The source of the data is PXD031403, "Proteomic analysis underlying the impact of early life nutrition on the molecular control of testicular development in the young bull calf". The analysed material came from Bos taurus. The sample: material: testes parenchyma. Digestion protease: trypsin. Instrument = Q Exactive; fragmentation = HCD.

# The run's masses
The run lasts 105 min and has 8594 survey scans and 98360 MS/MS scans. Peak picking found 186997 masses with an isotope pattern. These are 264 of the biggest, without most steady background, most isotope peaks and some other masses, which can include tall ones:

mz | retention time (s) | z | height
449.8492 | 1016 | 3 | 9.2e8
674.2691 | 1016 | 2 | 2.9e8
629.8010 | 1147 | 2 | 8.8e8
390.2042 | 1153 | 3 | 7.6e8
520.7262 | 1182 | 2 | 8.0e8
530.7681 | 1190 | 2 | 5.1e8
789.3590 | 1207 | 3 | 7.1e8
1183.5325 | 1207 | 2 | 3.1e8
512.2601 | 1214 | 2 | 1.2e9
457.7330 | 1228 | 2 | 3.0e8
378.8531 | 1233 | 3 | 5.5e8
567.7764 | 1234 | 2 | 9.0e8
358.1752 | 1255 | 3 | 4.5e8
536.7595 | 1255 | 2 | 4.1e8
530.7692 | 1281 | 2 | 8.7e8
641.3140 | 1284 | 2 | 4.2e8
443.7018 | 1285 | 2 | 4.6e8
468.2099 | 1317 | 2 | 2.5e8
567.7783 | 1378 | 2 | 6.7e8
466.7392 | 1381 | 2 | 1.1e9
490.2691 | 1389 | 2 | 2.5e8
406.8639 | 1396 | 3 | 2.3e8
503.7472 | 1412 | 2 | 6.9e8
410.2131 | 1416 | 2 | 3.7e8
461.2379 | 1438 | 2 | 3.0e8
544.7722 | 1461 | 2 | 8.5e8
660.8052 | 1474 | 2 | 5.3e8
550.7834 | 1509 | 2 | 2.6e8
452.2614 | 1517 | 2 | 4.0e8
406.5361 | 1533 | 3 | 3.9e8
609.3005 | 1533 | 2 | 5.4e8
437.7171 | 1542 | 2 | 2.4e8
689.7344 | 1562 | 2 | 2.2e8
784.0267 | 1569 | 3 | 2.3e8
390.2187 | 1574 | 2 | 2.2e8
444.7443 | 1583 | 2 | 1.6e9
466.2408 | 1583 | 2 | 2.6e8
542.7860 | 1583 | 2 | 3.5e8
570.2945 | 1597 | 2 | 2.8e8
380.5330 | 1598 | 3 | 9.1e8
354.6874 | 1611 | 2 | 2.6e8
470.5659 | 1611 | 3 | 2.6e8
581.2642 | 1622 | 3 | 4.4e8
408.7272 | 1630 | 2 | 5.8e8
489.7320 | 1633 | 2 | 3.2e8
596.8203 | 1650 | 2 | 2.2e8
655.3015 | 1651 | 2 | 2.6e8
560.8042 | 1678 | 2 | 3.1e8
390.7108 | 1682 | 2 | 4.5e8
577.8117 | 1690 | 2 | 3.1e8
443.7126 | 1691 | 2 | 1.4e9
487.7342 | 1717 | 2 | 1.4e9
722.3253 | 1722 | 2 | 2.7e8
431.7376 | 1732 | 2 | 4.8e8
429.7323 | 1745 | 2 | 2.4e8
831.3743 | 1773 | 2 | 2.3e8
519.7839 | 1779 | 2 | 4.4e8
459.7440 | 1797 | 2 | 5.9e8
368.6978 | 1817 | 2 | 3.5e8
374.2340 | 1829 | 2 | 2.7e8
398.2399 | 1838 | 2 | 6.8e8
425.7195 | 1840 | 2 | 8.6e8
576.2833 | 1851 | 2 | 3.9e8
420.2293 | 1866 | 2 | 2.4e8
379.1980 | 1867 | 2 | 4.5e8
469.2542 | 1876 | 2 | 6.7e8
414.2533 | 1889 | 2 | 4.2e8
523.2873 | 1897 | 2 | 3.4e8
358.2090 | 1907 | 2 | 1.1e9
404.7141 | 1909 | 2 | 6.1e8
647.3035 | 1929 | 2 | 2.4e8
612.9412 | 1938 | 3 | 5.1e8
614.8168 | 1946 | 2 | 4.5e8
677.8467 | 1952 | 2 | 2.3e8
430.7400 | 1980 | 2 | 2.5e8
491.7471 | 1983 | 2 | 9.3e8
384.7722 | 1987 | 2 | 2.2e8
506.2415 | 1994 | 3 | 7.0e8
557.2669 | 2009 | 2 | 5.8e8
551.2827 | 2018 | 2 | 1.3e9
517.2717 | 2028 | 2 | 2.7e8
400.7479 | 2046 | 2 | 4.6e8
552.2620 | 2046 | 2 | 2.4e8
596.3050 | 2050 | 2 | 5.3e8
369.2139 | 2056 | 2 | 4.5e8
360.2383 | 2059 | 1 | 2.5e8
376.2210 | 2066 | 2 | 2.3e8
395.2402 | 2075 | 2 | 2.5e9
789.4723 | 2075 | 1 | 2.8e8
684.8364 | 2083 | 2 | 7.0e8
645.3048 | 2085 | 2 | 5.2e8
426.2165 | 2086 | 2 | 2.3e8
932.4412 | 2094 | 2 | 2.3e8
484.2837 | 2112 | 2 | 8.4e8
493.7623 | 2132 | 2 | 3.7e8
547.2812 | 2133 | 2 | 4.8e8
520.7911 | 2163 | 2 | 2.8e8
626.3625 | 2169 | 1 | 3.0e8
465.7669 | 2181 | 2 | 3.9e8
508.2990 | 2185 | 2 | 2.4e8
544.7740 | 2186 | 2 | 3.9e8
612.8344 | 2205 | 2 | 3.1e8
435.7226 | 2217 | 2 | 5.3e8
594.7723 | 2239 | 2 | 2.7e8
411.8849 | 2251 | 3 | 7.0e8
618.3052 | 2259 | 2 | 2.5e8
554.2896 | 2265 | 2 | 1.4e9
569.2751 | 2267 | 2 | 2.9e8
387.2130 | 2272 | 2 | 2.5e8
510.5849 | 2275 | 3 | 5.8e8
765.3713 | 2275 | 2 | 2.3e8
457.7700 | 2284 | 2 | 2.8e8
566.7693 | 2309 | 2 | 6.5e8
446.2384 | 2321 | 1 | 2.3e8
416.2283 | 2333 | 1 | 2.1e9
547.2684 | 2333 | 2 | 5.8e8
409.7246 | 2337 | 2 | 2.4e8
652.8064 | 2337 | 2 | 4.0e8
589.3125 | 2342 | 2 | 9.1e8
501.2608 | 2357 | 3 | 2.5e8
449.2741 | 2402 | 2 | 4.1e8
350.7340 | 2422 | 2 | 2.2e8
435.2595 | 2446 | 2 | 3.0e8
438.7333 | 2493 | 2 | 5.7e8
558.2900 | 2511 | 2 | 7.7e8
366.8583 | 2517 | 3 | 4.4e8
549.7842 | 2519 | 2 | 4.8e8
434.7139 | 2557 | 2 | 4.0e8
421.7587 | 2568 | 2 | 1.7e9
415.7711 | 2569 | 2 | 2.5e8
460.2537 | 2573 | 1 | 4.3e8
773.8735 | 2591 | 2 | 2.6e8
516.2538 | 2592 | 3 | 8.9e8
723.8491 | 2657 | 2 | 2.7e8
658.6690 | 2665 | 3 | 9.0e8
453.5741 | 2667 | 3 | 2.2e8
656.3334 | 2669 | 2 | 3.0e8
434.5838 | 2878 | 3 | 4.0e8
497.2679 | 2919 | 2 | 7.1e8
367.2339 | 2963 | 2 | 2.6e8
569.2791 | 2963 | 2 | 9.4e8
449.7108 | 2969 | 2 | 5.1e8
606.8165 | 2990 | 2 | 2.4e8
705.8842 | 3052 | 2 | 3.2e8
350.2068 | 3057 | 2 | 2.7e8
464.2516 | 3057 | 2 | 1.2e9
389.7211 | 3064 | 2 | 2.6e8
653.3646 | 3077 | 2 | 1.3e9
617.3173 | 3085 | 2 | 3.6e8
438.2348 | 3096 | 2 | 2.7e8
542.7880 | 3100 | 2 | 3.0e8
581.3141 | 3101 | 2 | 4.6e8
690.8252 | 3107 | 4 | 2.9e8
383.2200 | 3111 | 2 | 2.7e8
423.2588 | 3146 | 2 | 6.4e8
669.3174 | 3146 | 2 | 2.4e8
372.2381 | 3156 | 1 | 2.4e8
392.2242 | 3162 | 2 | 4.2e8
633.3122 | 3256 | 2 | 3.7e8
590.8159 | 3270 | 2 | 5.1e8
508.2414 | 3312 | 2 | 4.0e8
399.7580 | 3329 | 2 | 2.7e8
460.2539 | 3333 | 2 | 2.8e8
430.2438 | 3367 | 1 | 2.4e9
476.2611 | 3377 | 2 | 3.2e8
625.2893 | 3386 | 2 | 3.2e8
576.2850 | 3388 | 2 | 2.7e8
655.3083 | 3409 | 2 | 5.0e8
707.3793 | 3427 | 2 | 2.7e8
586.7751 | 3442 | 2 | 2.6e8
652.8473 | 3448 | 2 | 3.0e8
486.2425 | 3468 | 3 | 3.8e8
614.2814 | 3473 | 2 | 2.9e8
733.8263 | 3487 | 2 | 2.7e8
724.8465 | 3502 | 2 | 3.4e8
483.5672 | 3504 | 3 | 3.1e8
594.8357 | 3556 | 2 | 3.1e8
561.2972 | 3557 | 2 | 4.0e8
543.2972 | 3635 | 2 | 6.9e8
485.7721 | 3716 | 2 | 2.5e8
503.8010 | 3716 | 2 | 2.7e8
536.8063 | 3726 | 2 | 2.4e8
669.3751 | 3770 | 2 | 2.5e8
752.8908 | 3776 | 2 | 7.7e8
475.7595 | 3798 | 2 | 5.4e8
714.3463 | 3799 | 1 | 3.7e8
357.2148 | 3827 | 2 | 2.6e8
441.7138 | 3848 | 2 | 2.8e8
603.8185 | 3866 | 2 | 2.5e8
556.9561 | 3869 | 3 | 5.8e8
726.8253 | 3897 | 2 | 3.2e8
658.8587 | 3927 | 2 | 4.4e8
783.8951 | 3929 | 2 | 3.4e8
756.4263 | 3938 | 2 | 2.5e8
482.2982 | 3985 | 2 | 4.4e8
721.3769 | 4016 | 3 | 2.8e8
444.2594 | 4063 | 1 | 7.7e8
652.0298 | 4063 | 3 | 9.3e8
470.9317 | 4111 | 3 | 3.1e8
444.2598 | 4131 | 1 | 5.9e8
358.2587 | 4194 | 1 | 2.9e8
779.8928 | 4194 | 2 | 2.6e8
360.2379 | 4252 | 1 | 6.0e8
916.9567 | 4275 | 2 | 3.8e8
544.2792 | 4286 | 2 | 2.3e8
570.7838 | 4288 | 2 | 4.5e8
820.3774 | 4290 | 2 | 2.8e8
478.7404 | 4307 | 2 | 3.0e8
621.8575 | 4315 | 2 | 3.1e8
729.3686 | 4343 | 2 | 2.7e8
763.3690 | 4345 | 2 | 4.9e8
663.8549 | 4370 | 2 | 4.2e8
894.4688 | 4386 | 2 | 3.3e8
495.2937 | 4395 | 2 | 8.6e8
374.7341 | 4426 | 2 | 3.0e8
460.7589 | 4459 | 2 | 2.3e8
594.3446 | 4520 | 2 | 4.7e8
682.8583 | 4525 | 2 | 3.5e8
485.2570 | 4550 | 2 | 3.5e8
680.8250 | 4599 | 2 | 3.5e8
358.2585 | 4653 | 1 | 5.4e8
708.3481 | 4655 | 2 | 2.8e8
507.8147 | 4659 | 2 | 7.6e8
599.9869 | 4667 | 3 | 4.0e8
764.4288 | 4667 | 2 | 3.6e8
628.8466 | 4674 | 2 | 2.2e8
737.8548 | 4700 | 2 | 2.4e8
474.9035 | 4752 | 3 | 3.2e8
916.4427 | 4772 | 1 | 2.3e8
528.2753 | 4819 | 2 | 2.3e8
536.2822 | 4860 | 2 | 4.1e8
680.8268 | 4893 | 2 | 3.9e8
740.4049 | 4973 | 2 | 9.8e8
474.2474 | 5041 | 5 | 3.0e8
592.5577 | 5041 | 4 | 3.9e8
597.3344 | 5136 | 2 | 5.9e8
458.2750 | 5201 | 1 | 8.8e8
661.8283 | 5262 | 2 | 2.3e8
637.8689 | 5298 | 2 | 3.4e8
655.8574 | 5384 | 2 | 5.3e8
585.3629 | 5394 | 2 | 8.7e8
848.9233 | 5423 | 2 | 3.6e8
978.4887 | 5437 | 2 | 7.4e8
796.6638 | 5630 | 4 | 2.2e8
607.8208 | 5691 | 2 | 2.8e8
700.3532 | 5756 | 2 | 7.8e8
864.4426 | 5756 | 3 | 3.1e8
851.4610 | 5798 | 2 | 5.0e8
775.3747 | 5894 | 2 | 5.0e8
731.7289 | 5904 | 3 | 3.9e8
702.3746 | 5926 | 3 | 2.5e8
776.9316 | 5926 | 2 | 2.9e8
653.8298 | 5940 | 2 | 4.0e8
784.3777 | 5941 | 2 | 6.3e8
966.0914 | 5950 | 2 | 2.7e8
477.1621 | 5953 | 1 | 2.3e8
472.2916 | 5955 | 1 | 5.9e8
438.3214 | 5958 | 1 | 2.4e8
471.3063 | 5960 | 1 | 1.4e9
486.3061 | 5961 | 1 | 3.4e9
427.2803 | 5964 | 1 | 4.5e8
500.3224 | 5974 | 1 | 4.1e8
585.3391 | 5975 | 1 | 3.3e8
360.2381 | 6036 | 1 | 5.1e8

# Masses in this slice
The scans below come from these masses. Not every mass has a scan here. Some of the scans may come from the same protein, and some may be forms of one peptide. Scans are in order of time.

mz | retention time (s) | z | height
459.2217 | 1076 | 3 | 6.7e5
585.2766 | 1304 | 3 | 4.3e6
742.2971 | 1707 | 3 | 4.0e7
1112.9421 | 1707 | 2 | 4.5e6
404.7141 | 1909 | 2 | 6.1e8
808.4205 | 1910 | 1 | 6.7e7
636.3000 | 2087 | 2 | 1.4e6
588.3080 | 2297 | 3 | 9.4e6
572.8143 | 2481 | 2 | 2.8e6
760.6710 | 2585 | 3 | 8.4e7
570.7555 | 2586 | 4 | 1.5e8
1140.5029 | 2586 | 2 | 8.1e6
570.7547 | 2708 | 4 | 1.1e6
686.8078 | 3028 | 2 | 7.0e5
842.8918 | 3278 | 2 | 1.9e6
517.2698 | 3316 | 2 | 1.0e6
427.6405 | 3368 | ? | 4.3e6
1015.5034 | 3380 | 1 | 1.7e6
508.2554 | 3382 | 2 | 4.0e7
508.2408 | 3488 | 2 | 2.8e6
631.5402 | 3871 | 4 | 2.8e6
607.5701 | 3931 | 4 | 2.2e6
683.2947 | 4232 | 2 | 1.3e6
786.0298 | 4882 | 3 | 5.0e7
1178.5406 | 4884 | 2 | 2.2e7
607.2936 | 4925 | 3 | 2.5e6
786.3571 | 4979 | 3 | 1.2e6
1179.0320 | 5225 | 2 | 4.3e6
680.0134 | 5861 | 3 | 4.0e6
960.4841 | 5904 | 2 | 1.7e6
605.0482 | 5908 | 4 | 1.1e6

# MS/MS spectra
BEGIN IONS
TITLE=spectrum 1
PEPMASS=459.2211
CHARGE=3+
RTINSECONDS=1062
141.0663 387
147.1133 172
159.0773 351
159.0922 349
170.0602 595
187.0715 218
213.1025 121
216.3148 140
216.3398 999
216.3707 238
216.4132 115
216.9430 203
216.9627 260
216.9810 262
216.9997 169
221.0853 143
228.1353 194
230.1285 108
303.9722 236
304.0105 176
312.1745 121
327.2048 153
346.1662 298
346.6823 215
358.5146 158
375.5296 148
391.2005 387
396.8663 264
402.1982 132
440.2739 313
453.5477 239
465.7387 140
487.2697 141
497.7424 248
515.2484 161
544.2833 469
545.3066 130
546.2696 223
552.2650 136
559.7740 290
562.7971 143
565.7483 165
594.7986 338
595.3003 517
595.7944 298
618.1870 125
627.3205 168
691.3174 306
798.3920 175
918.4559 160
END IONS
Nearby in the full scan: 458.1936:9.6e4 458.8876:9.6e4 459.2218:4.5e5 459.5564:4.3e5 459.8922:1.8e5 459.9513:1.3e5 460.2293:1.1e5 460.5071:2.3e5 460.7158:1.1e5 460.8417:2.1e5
Marked peaks:
m/z 147.1133: y1
m/z 440.2739: y3
m/z 346.6823: y5^2
m/z 918.4559: y7
m/z 559.7740: y9^2
m/z 402.1982: y6-H2O^2
m/z 515.2484: y8-H2O^2
m/z 230.1285: a2
m/z 453.5477: parent-NH3^3
m/z 159.0922: imm. W
Putative peptide: WAAEPEHDHRK
Reliability: very high
Source protein: Cytochrome c1, heme protein, mitochondrial (CYC1, P00125)

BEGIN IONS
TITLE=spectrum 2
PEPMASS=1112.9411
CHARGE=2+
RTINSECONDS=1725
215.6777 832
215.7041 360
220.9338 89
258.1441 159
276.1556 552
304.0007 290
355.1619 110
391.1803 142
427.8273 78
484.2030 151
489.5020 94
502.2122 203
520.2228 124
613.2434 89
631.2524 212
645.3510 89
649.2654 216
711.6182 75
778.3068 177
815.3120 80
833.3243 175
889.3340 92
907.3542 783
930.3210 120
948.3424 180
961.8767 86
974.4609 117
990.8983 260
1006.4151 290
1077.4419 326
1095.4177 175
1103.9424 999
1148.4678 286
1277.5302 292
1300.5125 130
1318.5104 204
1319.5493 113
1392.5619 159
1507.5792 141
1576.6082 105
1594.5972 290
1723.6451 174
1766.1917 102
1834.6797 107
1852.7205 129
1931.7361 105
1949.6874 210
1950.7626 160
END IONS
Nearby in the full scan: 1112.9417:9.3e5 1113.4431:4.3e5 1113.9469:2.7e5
Marked peaks:
m/z 276.1556: y2
m/z 391.1803: y3
m/z 520.2228: y4
m/z 649.2654: y5
m/z 778.3068: y6
m/z 907.3542: y7
m/z 1006.4151: y8
m/z 1077.4419: y9
m/z 1148.4678: y10
m/z 1277.5302: y11
m/z 1392.5619: y12
m/z 1507.5792: y13
m/z 1594.5972: y14
m/z 1723.6451: y15
m/z 1852.7205: y16
m/z 990.8983: y17^2
m/z 502.2122: b4
m/z 631.2524: b5
m/z 833.3243: b7
m/z 948.3424: b8
m/z 1318.5104: b12
m/z 1576.6082: b14
m/z 1834.6797: b16
m/z 1949.6874: b17
m/z 258.1441: y2-H2O
m/z 889.3340: y7-H2O
m/z 355.1619: b3-H2O
m/z 484.2030: b4-H2O
m/z 613.2434: b5-H2O
m/z 815.3120: b7-H2O
m/z 930.3210: b8-H2O
m/z 1300.5125: b12-H2O
m/z 1931.7361: b17-H2O
m/z 1103.9424: parent-H2O^2
Putative peptide: EDKEESDDEAAVEEEEDEK
Reliability: very high
Source protein: Endoplasmin (HSP90B1, Q95M18)

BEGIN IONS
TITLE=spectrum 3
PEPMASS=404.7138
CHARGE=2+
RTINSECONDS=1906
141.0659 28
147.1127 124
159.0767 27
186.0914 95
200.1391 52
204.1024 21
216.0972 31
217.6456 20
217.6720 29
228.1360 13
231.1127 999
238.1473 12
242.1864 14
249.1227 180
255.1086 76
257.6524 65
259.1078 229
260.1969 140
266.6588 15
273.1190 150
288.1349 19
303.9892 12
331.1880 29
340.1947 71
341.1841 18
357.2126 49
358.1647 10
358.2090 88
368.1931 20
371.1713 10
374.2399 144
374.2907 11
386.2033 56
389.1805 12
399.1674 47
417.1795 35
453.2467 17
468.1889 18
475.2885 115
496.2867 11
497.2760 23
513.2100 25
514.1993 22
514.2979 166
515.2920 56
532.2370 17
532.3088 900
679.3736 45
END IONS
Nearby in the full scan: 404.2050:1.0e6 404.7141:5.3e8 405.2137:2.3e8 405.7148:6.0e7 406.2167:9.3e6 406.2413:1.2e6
Marked peaks:
m/z 147.1127: y1
m/z 260.1969: y2
m/z 374.2399: y3
m/z 475.2885: y4
m/z 238.1473: y4^2
m/z 532.3088: y5
m/z 266.6588: y5^2
m/z 679.3736: y6
m/z 340.1947: y6^2
m/z 242.1864: y2-H2O
m/z 357.2126: y3-NH3
m/z 514.2979: y5-H2O
m/z 257.6524: y5-H2O^2
m/z 331.1880: y6-H2O^2
m/z 259.1078: b2-H2O
m/z 417.1795: b4-H2O
m/z 249.1227: a2
m/z 141.0659: internal GT-H2O
m/z 159.0767: internal GT
m/z 200.1391: internal NI-CO
m/z 216.0972: internal TN
m/z 228.1360: internal NI
m/z 255.1086: internal GTN-H2O
m/z 273.1190: internal GTN
m/z 386.2033: internal GTNI
Putative peptide: EFGTNIK
Reliability: very high
Source protein: Endoplasmin (HSP90B1, Q95M18)

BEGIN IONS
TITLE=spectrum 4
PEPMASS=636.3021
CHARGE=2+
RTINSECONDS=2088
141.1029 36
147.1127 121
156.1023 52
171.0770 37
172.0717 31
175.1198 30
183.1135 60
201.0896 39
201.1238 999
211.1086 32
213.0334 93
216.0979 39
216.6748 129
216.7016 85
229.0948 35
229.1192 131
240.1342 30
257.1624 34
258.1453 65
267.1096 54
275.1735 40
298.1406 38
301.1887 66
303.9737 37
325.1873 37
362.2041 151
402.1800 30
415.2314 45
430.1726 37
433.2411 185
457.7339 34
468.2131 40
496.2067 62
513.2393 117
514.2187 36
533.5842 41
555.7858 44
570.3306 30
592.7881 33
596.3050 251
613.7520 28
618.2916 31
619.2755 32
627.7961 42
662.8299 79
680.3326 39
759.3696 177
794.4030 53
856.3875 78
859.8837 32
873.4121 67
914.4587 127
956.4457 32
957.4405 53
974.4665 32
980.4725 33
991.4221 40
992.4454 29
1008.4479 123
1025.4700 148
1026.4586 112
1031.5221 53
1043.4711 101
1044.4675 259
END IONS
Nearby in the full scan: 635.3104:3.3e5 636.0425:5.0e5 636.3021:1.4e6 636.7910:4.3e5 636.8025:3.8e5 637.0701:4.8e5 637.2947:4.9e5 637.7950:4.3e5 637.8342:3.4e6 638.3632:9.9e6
Marked peaks:
m/z 147.1127: y1
m/z 275.1735: y2
m/z 362.2041: y3
m/z 433.2411: y4
m/z 596.3050: y5
m/z 759.3696: y6
m/z 873.4121: y7
m/z 974.4665: y8
m/z 229.1192: b2
m/z 298.1406: b3
m/z 257.1624: y2-H2O
m/z 258.1453: y2-NH3
m/z 415.2314: y4-H2O
m/z 856.3875: y7-NH3
m/z 956.4457: y8-H2O
m/z 957.4405: y8-NH3
m/z 1025.4700: y9-H2O
m/z 1026.4586: y9-NH3
m/z 211.1086: b2-H2O
m/z 496.2067: b5-NH3
m/z 201.1238: a2
m/z 171.0770: internal S(-18.01)T
m/z 183.1135: internal IS(-18.01)
m/z 216.0979: internal TN
Putative peptide: DIS(-18.01)TNYYASQK
Reliability: low
Other candidates: DIST(-18.01)NYYASQK (very low)
These differ only in where the modification sits.
Source protein: Endoplasmin (HSP90B1, Q95M18)

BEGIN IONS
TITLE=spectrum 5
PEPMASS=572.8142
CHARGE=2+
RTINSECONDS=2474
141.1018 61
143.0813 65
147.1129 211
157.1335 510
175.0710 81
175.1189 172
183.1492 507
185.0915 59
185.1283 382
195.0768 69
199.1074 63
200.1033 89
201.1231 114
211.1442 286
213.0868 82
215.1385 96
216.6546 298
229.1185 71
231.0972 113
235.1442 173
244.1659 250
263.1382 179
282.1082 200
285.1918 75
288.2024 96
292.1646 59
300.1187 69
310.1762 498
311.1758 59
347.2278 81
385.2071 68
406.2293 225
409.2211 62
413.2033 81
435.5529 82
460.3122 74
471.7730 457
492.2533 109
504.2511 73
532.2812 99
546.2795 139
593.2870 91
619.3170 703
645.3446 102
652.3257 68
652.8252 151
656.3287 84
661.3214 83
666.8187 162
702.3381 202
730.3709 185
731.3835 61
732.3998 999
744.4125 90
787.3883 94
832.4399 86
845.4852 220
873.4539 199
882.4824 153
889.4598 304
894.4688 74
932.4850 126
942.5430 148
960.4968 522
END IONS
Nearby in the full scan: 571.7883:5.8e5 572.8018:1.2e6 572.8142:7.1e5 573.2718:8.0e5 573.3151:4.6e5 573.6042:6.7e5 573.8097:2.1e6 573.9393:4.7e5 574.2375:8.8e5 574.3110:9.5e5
Marked peaks:
m/z 147.1129: y1
m/z 347.2278: y3
m/z 460.3122: y4
m/z 832.4399: y7
m/z 889.4598: y8
m/z 960.4968: y9
m/z 185.1283: b2
m/z 409.2211: b5-H2O
m/z 157.1335: a2
Putative peptide: ALAGNEELTVK
Reliability: very high
Source protein: Endoplasmin (HSP90B1, Q95M18)

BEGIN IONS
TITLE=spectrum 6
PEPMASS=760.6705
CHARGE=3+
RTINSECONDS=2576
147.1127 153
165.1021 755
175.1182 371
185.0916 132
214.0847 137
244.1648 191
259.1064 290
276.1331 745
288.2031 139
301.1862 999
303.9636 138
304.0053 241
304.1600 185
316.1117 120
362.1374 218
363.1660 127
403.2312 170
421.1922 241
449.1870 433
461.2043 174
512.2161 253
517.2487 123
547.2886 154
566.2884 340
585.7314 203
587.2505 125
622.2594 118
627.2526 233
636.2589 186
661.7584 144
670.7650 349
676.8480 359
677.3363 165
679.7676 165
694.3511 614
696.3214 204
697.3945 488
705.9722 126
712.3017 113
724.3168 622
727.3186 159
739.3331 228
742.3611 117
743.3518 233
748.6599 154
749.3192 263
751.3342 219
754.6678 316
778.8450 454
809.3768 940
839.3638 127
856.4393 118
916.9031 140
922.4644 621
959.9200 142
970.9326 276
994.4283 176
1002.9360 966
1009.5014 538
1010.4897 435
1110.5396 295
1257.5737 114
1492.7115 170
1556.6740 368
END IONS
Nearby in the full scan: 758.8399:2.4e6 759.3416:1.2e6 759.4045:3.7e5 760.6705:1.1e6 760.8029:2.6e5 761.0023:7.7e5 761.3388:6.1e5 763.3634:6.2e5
Marked peaks:
m/z 175.1182: y1
m/z 304.1600: y2
m/z 403.2312: y3
m/z 566.2884: y4
m/z 694.3511: y5
m/z 809.3768: y6
m/z 922.4644: y7
m/z 1009.5014: y8
m/z 1110.5396: y9
m/z 1257.5737: y10
m/z 1556.6740: y13
m/z 778.8450: y13^2
m/z 1002.9360: y17^2
m/z 276.1331: b2
m/z 363.1660: b3
m/z 587.2505: b5
m/z 724.3168: b6
m/z 512.2161: b9^2
m/z 585.7314: b10^2
m/z 636.2589: b11^2
m/z 679.7676: b12^2
m/z 970.9326: y17-CH4SO^2
m/z 994.4283: y17-NH3^2
m/z 259.1064: b2-NH3
m/z 627.2526: b11-H2O^2
m/z 670.7650: b12-H2O^2
m/z 727.3186: b13-H2O^2
m/z 696.3214: a6
m/z 739.3331: parent-CH4SO^3
m/z 754.6678: parent-H2O^3
m/z 185.0916: internal PS
m/z 449.1870: internal SSHH
Putative peptide: FQSSHHPSDM(+15.99)TSLDQYVER
Reliability: very high
Source protein: Endoplasmin (HSP90B1, Q95M18)

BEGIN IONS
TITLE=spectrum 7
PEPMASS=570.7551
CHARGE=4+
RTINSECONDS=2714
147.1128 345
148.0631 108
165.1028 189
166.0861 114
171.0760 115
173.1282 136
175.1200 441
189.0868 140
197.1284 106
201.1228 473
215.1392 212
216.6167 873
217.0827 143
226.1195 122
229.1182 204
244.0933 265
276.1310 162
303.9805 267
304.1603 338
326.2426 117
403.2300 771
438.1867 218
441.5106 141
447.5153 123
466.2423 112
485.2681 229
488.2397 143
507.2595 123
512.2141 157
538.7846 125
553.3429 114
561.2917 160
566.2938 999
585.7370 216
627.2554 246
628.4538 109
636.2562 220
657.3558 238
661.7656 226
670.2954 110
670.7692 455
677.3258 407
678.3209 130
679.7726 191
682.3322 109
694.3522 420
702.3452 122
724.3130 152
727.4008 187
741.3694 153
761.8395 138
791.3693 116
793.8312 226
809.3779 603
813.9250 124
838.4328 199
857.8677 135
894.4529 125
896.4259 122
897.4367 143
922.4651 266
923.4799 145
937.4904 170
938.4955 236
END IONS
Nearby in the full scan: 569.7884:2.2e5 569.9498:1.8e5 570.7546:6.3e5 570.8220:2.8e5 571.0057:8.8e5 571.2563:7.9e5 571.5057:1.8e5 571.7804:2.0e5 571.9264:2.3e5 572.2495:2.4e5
The same neutral mass as scan 6, in a different charge state, but 2 min later. Shared peaks include that scan's b12^2, y1, y2, y3, y4, y5, y6 and y7.
Marked peaks:
m/z 175.1200: y1
m/z 304.1603: y2
m/z 403.2300: y3
m/z 566.2938: y4
m/z 694.3522: y5
m/z 809.3779: y6
m/z 922.4651: y7
m/z 276.1310: b2
m/z 724.3130: b6
m/z 512.2141: b9^2
m/z 585.7370: b10^2
m/z 636.2562: b11^2
m/z 679.7726: b12^2
m/z 793.8312: b14^2
m/z 857.8677: b15^2
m/z 677.3258: y5-NH3
m/z 791.3693: y6-H2O
m/z 627.2554: b11-H2O^2
m/z 670.7692: b12-H2O^2
m/z 171.0760: internal TS-H2O
m/z 173.1282: internal SL-CO
m/z 189.0868: internal TS
m/z 201.1228: internal SL
m/z 229.1182: internal LD
m/z 244.0933: internal DQ
Putative peptide: FQSSHHPSDM(+15.99)TSLDQYVER
Reliability: very high
Source protein: Endoplasmin (HSP90B1, Q95M18)

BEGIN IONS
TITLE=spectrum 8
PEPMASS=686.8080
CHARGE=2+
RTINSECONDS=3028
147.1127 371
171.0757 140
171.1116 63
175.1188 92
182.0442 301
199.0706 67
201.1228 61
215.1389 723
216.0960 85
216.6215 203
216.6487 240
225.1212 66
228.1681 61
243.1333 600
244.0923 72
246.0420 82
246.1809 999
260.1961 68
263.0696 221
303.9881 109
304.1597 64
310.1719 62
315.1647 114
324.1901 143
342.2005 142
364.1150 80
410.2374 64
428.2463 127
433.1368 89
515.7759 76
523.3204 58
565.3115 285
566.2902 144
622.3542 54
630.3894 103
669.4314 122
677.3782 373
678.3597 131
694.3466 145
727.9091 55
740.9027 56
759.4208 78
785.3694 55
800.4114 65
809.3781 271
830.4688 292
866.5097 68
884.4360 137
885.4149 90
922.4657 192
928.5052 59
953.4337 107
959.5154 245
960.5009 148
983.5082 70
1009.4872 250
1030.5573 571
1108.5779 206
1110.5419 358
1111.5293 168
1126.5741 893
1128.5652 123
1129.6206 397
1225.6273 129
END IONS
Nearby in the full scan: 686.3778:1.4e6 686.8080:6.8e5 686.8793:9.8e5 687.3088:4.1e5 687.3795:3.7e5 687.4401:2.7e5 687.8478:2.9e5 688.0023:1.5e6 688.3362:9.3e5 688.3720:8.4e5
Against scan 6, this peptide measures about 907.39 Da lighter. Shared peaks include scan 6's y1, y2, y4, y5, y6, y7, y8 and y9.
Marked peaks:
m/z 175.1188: y1
m/z 304.1597: y2
m/z 566.2902: y4
m/z 694.3466: y5
m/z 809.3781: y6
m/z 922.4657: y7
m/z 1009.4872: y8
m/z 1110.5419: y9
m/z 263.0696: b2
m/z 364.1150: b3
m/z 199.0706: b2-CH4SO
m/z 433.1368: b4-H2O
Putative peptide: DM(+15.99)TSLDQYVER
Reliability: very high
Source protein: Endoplasmin (HSP90B1, Q95M18)

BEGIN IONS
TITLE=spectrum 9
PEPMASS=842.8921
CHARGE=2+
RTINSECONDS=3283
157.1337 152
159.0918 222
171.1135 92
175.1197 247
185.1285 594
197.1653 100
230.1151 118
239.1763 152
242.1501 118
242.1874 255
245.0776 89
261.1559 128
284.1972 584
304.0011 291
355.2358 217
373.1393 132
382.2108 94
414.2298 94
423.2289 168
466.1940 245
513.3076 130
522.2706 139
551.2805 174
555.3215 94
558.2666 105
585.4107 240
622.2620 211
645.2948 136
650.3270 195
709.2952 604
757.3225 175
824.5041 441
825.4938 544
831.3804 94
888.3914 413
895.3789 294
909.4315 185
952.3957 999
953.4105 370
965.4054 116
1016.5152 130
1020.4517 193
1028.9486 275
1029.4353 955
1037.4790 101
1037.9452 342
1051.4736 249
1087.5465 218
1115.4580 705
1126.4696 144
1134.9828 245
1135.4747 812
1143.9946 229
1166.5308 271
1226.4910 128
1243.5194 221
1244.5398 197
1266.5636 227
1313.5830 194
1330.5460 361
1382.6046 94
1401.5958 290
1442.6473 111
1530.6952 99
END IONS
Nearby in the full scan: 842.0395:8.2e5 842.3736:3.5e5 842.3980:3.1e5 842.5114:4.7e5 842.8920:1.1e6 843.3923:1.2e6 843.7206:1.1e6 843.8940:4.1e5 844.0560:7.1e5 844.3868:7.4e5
Marked peaks:
m/z 175.1197: y1
m/z 622.2620: y5
m/z 709.2952: y6
m/z 895.3789: y7
m/z 952.3957: y8
m/z 1115.4580: y9
m/z 1243.5194: y10
m/z 1330.5460: y11
m/z 1401.5958: y12
m/z 185.1285: b2
m/z 284.1972: b3
m/z 355.2358: b4
m/z 558.2666: y5-CH4SO
m/z 645.2948: y6-CH4SO
m/z 831.3804: y7-CH4SO
m/z 1226.4910: y10-NH3
m/z 157.1337: a2
m/z 159.0918: imm. W
Putative peptide: ALVASQYGWSGNM(+15.99)ER
Reliability: very high
Source protein: Endoplasmin (HSP90B1, Q95M18)

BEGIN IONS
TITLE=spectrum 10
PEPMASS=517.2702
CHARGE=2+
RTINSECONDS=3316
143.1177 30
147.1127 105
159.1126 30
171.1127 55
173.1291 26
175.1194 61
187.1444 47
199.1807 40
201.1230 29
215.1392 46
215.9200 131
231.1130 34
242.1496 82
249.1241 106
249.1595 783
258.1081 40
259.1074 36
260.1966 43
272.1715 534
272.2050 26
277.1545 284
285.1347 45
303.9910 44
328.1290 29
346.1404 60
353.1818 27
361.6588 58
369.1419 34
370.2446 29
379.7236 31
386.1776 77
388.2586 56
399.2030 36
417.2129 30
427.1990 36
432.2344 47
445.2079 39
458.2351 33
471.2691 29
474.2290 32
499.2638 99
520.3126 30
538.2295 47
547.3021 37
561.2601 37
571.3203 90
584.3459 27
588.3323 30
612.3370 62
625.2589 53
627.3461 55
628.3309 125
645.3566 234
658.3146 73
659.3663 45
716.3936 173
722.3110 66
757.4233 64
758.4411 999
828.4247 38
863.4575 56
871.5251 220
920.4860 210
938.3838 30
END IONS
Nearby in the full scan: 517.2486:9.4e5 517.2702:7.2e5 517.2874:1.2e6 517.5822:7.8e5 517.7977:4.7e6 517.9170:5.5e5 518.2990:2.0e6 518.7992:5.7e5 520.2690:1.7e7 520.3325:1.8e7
Marked peaks:
m/z 175.1194: y1
m/z 272.1715: y2
m/z 458.2351: y4
m/z 571.3203: y5
m/z 757.4233: y7
m/z 277.1545: y5-H2O^2
m/z 259.1074: b2-H2O
m/z 346.1404: b3-H2O
m/z 445.2079: b4-H2O
m/z 249.1241: a2
Putative peptide: EFSVIADPR
Reliability: very high
Source protein: Endoplasmin (HSP90B1, Q95M18)

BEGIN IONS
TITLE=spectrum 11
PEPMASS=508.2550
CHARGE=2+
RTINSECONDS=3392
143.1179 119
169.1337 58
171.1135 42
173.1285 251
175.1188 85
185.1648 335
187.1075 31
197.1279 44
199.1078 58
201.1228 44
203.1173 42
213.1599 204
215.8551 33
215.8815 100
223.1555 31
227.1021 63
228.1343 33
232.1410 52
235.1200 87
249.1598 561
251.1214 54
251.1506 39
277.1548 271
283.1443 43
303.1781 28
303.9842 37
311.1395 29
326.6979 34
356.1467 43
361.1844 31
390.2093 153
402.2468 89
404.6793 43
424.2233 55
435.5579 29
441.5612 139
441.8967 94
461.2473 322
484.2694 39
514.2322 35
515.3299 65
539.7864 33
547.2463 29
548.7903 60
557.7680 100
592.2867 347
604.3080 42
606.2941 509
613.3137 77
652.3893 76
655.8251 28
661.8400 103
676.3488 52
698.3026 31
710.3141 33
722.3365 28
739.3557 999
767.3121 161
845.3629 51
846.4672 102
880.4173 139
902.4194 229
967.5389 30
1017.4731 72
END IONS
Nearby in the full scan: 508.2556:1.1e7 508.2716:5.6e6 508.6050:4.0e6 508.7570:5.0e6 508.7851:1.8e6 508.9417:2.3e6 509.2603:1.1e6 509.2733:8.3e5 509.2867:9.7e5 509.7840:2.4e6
Marked peaks:
m/z 175.1188: y1
m/z 390.2093: y4
m/z 461.2473: y5
m/z 592.2867: y6
m/z 739.3557: y7
m/z 902.4194: y8
m/z 277.1548: b2
m/z 424.2233: b3
m/z 722.3365: y7-NH3
m/z 249.1598: a2
m/z 283.1443: internal YF-CO
m/z 311.1395: internal YF
Putative peptide: IYFMAGASR
Reliability: very high
Source protein: Endoplasmin (HSP90B1, Q95M18)
Likely interfering peptide: IVVPPHLGYGEEGR [z=3] - b2 213.1599, y2 232.1410, y3 361.1844, y5 547.2463, y6 710.3141, y8 880.4173, y9 1017.4731

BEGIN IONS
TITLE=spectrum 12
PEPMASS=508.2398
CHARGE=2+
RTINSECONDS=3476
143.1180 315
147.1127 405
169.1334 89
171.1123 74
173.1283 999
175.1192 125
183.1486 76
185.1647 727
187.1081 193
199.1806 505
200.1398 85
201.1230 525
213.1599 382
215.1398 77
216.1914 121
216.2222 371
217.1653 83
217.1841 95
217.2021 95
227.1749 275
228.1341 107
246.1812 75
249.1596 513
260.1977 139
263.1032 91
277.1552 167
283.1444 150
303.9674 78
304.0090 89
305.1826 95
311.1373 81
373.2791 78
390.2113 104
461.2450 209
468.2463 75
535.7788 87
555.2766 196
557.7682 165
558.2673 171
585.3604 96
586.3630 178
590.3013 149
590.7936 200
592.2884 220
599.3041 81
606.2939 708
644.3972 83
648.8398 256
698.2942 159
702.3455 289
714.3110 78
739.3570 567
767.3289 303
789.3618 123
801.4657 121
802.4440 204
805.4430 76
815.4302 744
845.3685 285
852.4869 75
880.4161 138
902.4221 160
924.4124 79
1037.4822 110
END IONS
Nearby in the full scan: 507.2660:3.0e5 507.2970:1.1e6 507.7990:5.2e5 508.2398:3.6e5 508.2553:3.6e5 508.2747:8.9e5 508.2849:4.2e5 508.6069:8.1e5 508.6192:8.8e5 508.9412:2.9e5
Marked peaks:
m/z 147.1127: y1
m/z 698.2942: y6
m/z 845.3685: y7
m/z 171.1123: b2
m/z 143.1180: a2
Putative peptide: GLFDEYGSK
Reliability: high
Source protein: Endoplasmin (HSP90B1, Q95M18)
Likely interfering peptide: TVLFSYGTK [z=2] - b2 201.1230, y3 305.1826, y4 468.2463, y5 555.2766, y6 702.3455, y7 815.4302

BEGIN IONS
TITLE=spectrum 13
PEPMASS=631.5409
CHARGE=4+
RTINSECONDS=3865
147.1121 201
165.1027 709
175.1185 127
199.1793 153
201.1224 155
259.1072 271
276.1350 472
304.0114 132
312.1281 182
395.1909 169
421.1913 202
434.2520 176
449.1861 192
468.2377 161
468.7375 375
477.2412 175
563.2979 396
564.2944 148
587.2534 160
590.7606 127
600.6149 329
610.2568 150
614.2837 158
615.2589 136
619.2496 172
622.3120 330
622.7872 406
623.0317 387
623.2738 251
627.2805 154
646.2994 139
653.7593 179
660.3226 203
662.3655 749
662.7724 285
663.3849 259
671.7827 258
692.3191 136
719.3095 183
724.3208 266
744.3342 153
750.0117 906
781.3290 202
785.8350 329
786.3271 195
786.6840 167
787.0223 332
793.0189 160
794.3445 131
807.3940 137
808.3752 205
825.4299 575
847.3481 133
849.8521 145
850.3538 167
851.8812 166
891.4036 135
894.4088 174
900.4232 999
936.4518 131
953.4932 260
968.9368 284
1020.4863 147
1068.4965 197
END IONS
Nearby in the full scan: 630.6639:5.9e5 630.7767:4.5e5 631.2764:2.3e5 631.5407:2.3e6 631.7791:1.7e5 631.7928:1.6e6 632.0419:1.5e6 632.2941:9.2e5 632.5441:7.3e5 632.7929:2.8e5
Compared with scan 6, the neutral mass is about 243.14 Da heavier. Shared peaks include that scan's b2, b5 and b6. Moved by the same mass, divided by the ion's charge: scan 6's y13^2 to 900.4232 (y15^2 here).
Marked peaks:
m/z 147.1121: y1
m/z 434.2520: y3
m/z 563.2979: y4
m/z 662.3655: y5
m/z 825.4299: y6
m/z 953.4932: y7
m/z 477.2412: y7^2
m/z 1068.4965: y8
m/z 808.3752: y13^2
m/z 851.8812: y14^2
m/z 900.4232: y15^2
m/z 600.6149: y15^3
m/z 968.9368: y16^2
m/z 646.2994: y16^3
m/z 750.0117: y19^3
m/z 276.1350: b2
m/z 587.2534: b5
m/z 724.3208: b6
m/z 671.7827: b12^2
m/z 785.8350: b14^2
m/z 849.8521: b15^2
m/z 793.0189: b20^3
m/z 936.4518: y7-NH3
m/z 468.2377: y7-H2O^2
m/z 468.7375: y7-NH3^2
m/z 891.4036: y15-H2O^2
m/z 259.1072: b2-NH3
m/z 619.2496: b11-H2O^2
m/z 662.7724: b12-H2O^2
m/z 719.3095: b13-H2O^2
m/z 627.2805: parent-NH3^4
m/z 201.1224: internal SL
m/z 312.1281: internal SSH
m/z 449.1861: internal SSHH
m/z 850.3538: b15^2 M+1
Putative peptide: FQSSHHPSDMTSLDQYVERMK
Reliability: very high
Source protein: Endoplasmin (HSP90B1, Q95M18)

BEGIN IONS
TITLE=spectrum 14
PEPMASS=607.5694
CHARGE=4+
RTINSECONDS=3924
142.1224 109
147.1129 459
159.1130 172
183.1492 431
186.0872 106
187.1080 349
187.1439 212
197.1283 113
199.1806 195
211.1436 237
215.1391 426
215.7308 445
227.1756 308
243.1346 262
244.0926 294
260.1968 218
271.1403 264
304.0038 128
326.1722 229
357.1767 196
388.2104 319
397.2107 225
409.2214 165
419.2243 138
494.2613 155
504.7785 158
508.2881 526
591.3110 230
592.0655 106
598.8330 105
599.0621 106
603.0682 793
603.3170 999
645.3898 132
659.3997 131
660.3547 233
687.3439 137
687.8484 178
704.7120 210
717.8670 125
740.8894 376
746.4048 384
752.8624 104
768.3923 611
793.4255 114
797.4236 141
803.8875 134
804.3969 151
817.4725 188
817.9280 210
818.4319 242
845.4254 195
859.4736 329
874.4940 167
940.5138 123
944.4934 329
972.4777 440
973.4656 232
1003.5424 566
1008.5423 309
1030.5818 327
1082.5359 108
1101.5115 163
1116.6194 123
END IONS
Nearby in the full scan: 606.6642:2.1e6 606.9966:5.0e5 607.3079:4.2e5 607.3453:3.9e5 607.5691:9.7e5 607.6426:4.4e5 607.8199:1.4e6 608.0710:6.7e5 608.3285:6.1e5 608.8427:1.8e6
Marked peaks:
m/z 147.1129: y1
m/z 874.4940: y7
m/z 660.3547: y12^2
m/z 717.8670: y13^2
m/z 768.3923: y14^2
m/z 817.9280: y15^2
m/z 591.3110: y16^3
m/z 704.7120: y19^3
m/z 793.4255: b6
m/z 397.2107: b6^2
m/z 388.2104: b6-H2O^2
m/z 1082.5359: b19-H2O^2
m/z 603.0682: parent-H2O^4
m/z 603.3170: parent-NH3^4
m/z 818.4319: y15^2 M+1
Putative peptide: EK(+58.01)NLLHVTDTGVGMTREELVK
Reliability: very low
Source protein: Endoplasmin (HSP90B1, Q95M18), if the peptide is right

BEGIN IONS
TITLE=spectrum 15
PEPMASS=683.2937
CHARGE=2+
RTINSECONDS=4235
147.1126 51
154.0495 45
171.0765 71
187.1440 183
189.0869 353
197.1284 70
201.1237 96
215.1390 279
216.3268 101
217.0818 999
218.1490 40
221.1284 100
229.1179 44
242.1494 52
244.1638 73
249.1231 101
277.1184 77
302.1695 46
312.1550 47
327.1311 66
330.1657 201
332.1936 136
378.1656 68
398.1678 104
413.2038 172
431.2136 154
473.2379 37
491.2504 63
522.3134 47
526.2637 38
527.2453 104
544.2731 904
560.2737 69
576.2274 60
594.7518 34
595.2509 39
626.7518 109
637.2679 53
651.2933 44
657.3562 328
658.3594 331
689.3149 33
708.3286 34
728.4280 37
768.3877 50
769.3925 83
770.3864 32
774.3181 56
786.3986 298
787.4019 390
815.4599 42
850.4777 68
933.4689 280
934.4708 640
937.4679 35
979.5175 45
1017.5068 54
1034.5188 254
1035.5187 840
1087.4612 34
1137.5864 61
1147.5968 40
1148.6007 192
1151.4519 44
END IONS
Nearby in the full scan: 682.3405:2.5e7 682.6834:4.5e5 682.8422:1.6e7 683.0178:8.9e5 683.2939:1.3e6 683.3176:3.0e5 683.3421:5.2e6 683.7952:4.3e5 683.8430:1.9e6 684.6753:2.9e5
Marked peaks:
m/z 147.1126: y1
m/z 244.1638: y2
m/z 637.2679: y5
m/z 1151.4519: y9
m/z 576.2274: y9^2
m/z 626.7518: y10^2
m/z 215.1390: b2
m/z 330.1657: b3
m/z 594.7518: y10-CH4SO^2
m/z 197.1284: b2-H2O
m/z 312.1550: b3-H2O
m/z 187.1440: a2
m/z 302.1695: a3
m/z 651.2933: parent-CH4SO^2
m/z 595.2509: y10-CH4SO^2 M+1
Putative peptide: ITDDFHDMM(+15.99)PK
Reliability: low
Other candidates: ITDDFHDM(+15.99)MPK (low)
These differ only in where the modification sits.
Source protein: Endoplasmin (HSP90B1, Q95M18), if the peptide is right

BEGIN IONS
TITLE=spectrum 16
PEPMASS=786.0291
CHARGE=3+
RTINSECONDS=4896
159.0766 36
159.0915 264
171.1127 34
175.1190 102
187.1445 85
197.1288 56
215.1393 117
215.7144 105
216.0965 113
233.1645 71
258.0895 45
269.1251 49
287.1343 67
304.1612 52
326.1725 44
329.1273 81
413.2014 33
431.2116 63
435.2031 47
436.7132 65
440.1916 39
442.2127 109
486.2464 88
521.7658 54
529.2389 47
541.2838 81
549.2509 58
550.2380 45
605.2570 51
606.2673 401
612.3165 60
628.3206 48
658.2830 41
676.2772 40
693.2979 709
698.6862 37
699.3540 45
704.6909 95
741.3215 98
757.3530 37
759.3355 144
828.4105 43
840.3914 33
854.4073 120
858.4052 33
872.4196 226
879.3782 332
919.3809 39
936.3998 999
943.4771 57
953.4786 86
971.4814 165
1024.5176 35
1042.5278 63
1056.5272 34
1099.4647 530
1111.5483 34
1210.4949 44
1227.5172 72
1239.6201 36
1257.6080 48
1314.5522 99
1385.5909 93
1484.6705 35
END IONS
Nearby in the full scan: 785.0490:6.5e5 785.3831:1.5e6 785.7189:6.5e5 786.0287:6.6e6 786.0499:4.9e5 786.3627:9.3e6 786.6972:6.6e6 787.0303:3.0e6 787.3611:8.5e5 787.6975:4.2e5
Marked peaks:
m/z 175.1190: y1
m/z 304.1612: y2
m/z 435.2031: y3
m/z 549.2509: y4
m/z 606.2673: y5
m/z 693.2979: y6
m/z 879.3782: y7
m/z 440.1916: y7^2
m/z 936.3998: y8
m/z 1099.4647: y9
m/z 550.2380: y9^2
m/z 1227.5172: y10
m/z 1314.5522: y11
m/z 1385.5909: y12
m/z 1484.6705: y13
m/z 215.1393: b2
m/z 431.2116: b4
m/z 759.3355: b7
m/z 872.4196: b8
m/z 971.4814: b9
m/z 1042.5278: b10
m/z 1257.6080: b12
m/z 287.1343: y2-NH3
m/z 676.2772: y6-NH3
m/z 919.3809: y8-NH3
m/z 1210.4949: y10-NH3
m/z 605.2570: y10-H2O^2
m/z 197.1288: b2-H2O
m/z 326.1725: b3-H2O
m/z 413.2014: b4-H2O
m/z 741.3215: b7-H2O
m/z 854.4073: b8-H2O
m/z 953.4786: b9-H2O
m/z 1024.5176: b10-H2O
m/z 1111.5483: b11-H2O
m/z 187.1445: a2
m/z 159.0766: internal AS
m/z 171.1127: internal VA
m/z 216.0965: internal SQ
m/z 258.0895: internal PC(+57.02)
m/z 329.1273: internal PC(+57.02)A
m/z 442.2127: internal PC(+57.02)AL
m/z 541.2838: internal PC(+57.02)ALV
m/z 612.3165: internal PC(+57.02)ALVA
m/z 159.0915: imm. W
Putative peptide: LTESPC(+57.02)ALVASQYGWSGNMER
Reliability: very high
Source protein: Endoplasmin (HSP90B1, Q95M18)

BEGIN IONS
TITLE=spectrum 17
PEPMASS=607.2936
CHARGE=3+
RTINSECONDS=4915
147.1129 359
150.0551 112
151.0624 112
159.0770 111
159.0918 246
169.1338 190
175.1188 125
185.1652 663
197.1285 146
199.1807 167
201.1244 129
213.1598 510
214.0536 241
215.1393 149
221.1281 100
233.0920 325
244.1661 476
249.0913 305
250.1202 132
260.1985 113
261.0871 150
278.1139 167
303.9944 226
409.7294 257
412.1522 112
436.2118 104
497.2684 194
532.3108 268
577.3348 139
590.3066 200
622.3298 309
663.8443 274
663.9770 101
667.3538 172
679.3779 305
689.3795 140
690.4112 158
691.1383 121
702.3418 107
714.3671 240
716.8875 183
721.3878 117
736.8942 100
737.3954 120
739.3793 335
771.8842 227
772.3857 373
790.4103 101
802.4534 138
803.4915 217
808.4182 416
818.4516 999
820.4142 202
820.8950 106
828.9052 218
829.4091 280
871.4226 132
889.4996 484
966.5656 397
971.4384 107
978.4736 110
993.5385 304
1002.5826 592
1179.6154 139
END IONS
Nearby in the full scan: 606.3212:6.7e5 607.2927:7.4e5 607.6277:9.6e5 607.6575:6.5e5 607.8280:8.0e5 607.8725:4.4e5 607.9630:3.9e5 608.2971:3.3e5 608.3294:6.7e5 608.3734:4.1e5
Against scan 3, this peptide measures about 1011.45 Da heavier. Recurring here: that scan's y1, y2, y5 and y6.
Marked peaks:
m/z 147.1129: y1
m/z 260.1985: y2
m/z 532.3108: y5
m/z 679.3779: y6
m/z 808.4182: y7
m/z 993.5385: y8
m/z 497.2684: y8^2
m/z 1179.6154: y9
m/z 590.3066: y9^2
m/z 663.8443: y10^2
m/z 714.3671: y11^2
m/z 771.8842: y12^2
m/z 828.9052: y13^2
m/z 278.1139: b2
m/z 790.4103: y7-H2O
m/z 261.0871: b2-NH3
m/z 250.1202: a2
m/z 159.0918: imm. W
m/z 772.3857: y12^2 M+1
m/z 829.4091: y13^2 M+1
Putative peptide: YNDTFWK(+57.02)EFGTNIK
Reliability: high
Source protein: Endoplasmin (HSP90B1, Q95M18)

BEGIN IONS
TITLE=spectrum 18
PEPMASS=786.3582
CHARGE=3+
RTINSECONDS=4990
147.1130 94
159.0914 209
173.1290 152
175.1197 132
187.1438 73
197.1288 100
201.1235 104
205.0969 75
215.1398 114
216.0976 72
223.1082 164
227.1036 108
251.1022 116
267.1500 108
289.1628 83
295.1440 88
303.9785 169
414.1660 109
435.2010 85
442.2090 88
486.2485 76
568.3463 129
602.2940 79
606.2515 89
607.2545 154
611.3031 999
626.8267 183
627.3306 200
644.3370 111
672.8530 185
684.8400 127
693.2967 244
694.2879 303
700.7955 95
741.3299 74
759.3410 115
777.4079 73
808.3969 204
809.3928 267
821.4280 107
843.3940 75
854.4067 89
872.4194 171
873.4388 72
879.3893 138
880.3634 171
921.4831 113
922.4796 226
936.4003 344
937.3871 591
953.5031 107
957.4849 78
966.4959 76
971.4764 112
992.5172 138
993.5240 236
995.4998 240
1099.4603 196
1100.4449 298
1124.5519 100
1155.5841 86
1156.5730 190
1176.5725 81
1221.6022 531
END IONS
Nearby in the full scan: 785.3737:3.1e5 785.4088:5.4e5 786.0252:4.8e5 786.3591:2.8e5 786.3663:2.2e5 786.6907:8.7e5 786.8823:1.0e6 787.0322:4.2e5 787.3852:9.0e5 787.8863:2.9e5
Against scan 16, the neutral mass is about 0.99 Da heavier. Recurring here: that scan's b2, b7, b8, b9, y1 and y3. Moved by the same mass: that scan's y5 to 607.2545, y6 to 694.2879, y7 to 880.3634, y8 to 937.3871, y9 to 1100.4449.
Marked peaks:
m/z 175.1197: y1
m/z 435.2010: y3
m/z 607.2545: y5
m/z 694.2879: y6
m/z 880.3634: y7
m/z 937.3871: y8
m/z 1100.4449: y9
m/z 215.1398: b2
m/z 759.3410: b7
m/z 872.4194: b8
m/z 971.4764: b9
m/z 606.2515: y10-NH3^2
m/z 197.1288: b2-H2O
m/z 741.3299: b7-H2O
m/z 854.4067: b8-H2O
m/z 187.1438: a2
m/z 159.0914: imm. W
Putative peptide: LTESPC(+57.02)ALVASQYGWSGN(+0.98)MER
Reliability: high
Source protein: Endoplasmin (HSP90B1, Q95M18)

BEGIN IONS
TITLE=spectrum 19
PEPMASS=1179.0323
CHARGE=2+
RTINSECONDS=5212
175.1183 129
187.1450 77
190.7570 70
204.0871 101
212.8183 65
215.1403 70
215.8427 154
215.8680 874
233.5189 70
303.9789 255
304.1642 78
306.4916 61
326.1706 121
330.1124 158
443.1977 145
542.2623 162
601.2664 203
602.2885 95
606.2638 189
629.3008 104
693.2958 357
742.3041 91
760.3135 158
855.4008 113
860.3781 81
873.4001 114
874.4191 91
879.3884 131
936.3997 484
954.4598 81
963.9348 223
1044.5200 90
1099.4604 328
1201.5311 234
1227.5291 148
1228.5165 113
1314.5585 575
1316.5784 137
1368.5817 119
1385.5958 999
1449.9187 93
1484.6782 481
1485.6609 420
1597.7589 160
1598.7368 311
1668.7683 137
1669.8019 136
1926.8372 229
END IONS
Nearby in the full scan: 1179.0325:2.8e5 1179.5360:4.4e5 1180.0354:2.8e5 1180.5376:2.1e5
Marked peaks: no assignments
Putative peptide: no peptide assigned

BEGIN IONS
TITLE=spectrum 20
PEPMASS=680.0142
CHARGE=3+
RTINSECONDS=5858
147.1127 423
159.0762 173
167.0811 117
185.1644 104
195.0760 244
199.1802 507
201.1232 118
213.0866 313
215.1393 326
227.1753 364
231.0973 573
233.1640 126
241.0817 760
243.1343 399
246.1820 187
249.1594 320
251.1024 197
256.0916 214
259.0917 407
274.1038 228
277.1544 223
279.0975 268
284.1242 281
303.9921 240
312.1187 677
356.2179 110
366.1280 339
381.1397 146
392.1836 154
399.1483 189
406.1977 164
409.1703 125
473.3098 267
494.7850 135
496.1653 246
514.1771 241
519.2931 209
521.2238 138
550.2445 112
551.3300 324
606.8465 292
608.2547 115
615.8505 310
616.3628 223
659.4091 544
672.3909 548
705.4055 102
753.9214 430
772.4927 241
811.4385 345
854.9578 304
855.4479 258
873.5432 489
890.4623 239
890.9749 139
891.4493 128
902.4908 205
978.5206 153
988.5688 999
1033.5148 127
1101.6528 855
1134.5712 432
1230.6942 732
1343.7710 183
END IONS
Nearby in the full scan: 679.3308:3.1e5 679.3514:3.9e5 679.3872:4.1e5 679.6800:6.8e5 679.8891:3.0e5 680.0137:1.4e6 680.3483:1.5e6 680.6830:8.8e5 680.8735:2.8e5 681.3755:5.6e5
Marked peaks:
m/z 147.1127: y1
m/z 246.1820: y2
m/z 473.3098: y4
m/z 659.4091: y5
m/z 772.4927: y6
m/z 873.5432: y7
m/z 988.5688: y8
m/z 494.7850: y8^2
m/z 1101.6528: y9
m/z 551.3300: y9^2
m/z 1230.6942: y10
m/z 615.8505: y10^2
m/z 1343.7710: y11
m/z 672.3909: y11^2
m/z 753.9214: y12^2
m/z 811.4385: y13^2
m/z 854.9578: y14^2
m/z 890.4623: y15^2
m/z 259.0917: b2
m/z 606.8465: y10-H2O^2
m/z 241.0817: b2-H2O
m/z 312.1187: b3-H2O
m/z 399.1483: b4-H2O
m/z 514.1771: b5-H2O
m/z 231.0973: a2
m/z 159.0762: internal AS
m/z 215.1393: internal TI
m/z 243.1343: internal LE
m/z 249.1594: internal YL-CO
m/z 251.1024: internal DY-CO
m/z 256.0916: internal ASD-H2O
m/z 274.1038: internal ASD
m/z 277.1544: internal YL
m/z 279.0975: internal DY
m/z 356.2179: internal LEL
m/z 366.1280: internal SDY
m/z 392.1836: internal DYL
m/z 406.1977: internal YLE
m/z 521.2238: internal DYLE
Putative peptide: EEASDYLELDTIK(+58.01)NLVK
Reliability: moderate
Source protein: Endoplasmin (HSP90B1, Q95M18), if the peptide is right

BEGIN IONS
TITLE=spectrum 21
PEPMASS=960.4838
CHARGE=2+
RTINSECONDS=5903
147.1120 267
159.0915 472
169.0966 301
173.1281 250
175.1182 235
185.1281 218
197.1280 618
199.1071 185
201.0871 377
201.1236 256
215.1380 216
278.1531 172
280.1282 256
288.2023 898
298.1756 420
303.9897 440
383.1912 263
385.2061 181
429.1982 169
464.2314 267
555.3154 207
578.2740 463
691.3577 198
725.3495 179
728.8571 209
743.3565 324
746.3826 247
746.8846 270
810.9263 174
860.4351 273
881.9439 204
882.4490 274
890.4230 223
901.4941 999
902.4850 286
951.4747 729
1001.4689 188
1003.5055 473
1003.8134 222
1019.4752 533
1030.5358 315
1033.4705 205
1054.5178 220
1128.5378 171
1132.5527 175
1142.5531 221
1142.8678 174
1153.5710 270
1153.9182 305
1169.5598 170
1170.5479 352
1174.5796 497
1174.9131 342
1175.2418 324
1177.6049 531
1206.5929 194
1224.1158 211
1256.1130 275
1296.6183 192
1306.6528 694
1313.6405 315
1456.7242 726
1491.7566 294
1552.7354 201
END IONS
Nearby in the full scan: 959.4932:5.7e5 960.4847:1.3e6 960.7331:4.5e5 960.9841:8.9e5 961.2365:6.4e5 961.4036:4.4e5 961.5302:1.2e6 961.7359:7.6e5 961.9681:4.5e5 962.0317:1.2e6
Marked peaks:
m/z 147.1120: y1
m/z 278.1531: y2
m/z 464.2314: y3
m/z 578.2740: y4
m/z 691.3577: y5
m/z 901.4941: y7
m/z 1030.5358: y8
m/z 1177.6049: y9
m/z 1306.6528: y10
m/z 1491.7566: y11
m/z 746.3826: y11^2
m/z 860.4351: y13^2
m/z 201.0871: b2
m/z 429.1982: b4
m/z 743.3565: b6
m/z 890.4230: b7
m/z 1019.4752: b8
m/z 1456.7242: b12
m/z 728.8571: b12^2
m/z 725.3495: b6-H2O
m/z 1001.4689: b8-H2O
m/z 951.4747: parent-H2O^2
m/z 159.0915: imm. W
m/z 746.8846: y11^2 M+1
Putative peptide: EAVEK(+57.02)EFEPLLNWMK
Reliability: moderate
Source protein: Endoplasmin (HSP90B1, Q95M18), if the peptide is right

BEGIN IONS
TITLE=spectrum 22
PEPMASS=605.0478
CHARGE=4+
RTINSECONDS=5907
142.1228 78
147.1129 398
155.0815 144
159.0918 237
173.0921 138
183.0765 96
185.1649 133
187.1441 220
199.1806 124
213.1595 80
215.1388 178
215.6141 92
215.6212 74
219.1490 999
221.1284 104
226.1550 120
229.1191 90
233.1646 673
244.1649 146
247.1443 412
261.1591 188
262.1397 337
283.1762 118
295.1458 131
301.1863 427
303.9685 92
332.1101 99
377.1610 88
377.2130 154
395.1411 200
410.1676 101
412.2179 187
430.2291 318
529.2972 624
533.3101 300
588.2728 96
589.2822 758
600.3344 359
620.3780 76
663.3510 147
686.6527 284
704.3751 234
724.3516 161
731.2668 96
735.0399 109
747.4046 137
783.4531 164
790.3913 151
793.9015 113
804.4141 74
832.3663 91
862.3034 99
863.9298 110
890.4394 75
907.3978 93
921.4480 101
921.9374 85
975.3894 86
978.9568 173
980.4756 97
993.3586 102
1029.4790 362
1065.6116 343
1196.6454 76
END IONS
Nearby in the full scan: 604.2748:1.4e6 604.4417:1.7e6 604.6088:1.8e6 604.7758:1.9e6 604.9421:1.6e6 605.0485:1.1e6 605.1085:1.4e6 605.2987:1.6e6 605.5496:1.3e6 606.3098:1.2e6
Marked peaks:
m/z 147.1129: y1
m/z 620.3780: y5
m/z 1065.6116: y8
m/z 533.3101: y8^2
m/z 1196.6454: y9
m/z 790.3913: y12^2
m/z 863.9298: y13^2
m/z 921.4480: y14^2
m/z 978.9568: y15^2
m/z 1029.4790: y16^2
m/z 686.6527: y16^3
m/z 724.3516: y17^3
m/z 247.1443: b2
m/z 219.1490: a2
m/z 332.1101: internal TDD
Putative peptide: VFITDDFHDMMPK(+57.02)YLNFVK
Reliability: moderate
Source protein: Endoplasmin (HSP90B1, Q95M18), if the peptide is right

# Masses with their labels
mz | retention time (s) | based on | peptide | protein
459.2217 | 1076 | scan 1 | WAAEPEHDHRK | CYC1
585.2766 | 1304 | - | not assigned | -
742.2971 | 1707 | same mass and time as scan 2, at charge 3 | EDKEESDDEAAVEEEEDEK | HSP90B1
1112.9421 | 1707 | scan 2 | EDKEESDDEAAVEEEEDEK | HSP90B1
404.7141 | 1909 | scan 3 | EFGTNIK | HSP90B1
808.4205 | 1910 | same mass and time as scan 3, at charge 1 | EFGTNIK | HSP90B1
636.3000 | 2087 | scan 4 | DIS(-18.01)TNYYASQK (site uncertain) | HSP90B1
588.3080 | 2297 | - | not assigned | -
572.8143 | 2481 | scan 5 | ALAGNEELTVK | HSP90B1
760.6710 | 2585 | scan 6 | FQSSHHPSDM(+15.99)TSLDQYVER | HSP90B1
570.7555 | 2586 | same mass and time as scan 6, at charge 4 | FQSSHHPSDM(+15.99)TSLDQYVER | HSP90B1
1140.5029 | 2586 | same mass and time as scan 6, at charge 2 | FQSSHHPSDM(+15.99)TSLDQYVER | HSP90B1
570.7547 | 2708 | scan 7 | FQSSHHPSDM(+15.99)TSLDQYVER | HSP90B1
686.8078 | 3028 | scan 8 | DM(+15.99)TSLDQYVER | HSP90B1
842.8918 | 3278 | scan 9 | ALVASQYGWSGNM(+15.99)ER | HSP90B1
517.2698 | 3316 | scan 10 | EFSVIADPR | HSP90B1
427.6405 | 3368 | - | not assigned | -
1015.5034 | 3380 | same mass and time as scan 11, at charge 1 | IYFMAGASR | HSP90B1
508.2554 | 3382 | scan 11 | IYFMAGASR | HSP90B1
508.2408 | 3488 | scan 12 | GLFDEYGSK | HSP90B1
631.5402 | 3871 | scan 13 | FQSSHHPSDMTSLDQYVERMK | HSP90B1
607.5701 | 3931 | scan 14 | EK(+58.01)NLLHVTDTGVGMTREELVK (only a guess) | HSP90B1, if the peptide is right
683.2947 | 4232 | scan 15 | ITDDFHDMM(+15.99)PK (only a guess) | HSP90B1, if the peptide is right
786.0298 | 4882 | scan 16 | LTESPC(+57.02)ALVASQYGWSGNMER | HSP90B1
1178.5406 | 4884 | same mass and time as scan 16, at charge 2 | LTESPC(+57.02)ALVASQYGWSGNMER | HSP90B1
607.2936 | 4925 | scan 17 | YNDTFWK(+57.02)EFGTNIK | HSP90B1
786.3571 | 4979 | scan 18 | LTESPC(+57.02)ALVASQYGWSGN(+0.98)MER | HSP90B1
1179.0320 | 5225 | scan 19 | not assigned | -
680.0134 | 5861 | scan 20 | EEASDYLELDTIK(+58.01)NLVK (uncertain) | HSP90B1, if the peptide is right
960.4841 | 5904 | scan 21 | EAVEK(+57.02)EFEPLLNWMK (uncertain) | HSP90B1, if the peptide is right
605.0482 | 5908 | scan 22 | VFITDDFHDMMPK(+57.02)YLNFVK (uncertain) | HSP90B1, if the peptide is right

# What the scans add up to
- Scans 2, 3, 4, 5, 6, 7, 8, 9, 10, 11, 12, 13, 16, 17 and 18: 13 peptides of Endoplasmin (HSP90B1, Q95M18). These scans cover residues 125-135, 229-237, 301-319, 396-404, 480-493, 512-532, 538-546, 640-660 and 672-682 of its 804 residues. Scans 14, 15, 20, 21 and 22 may belong here too.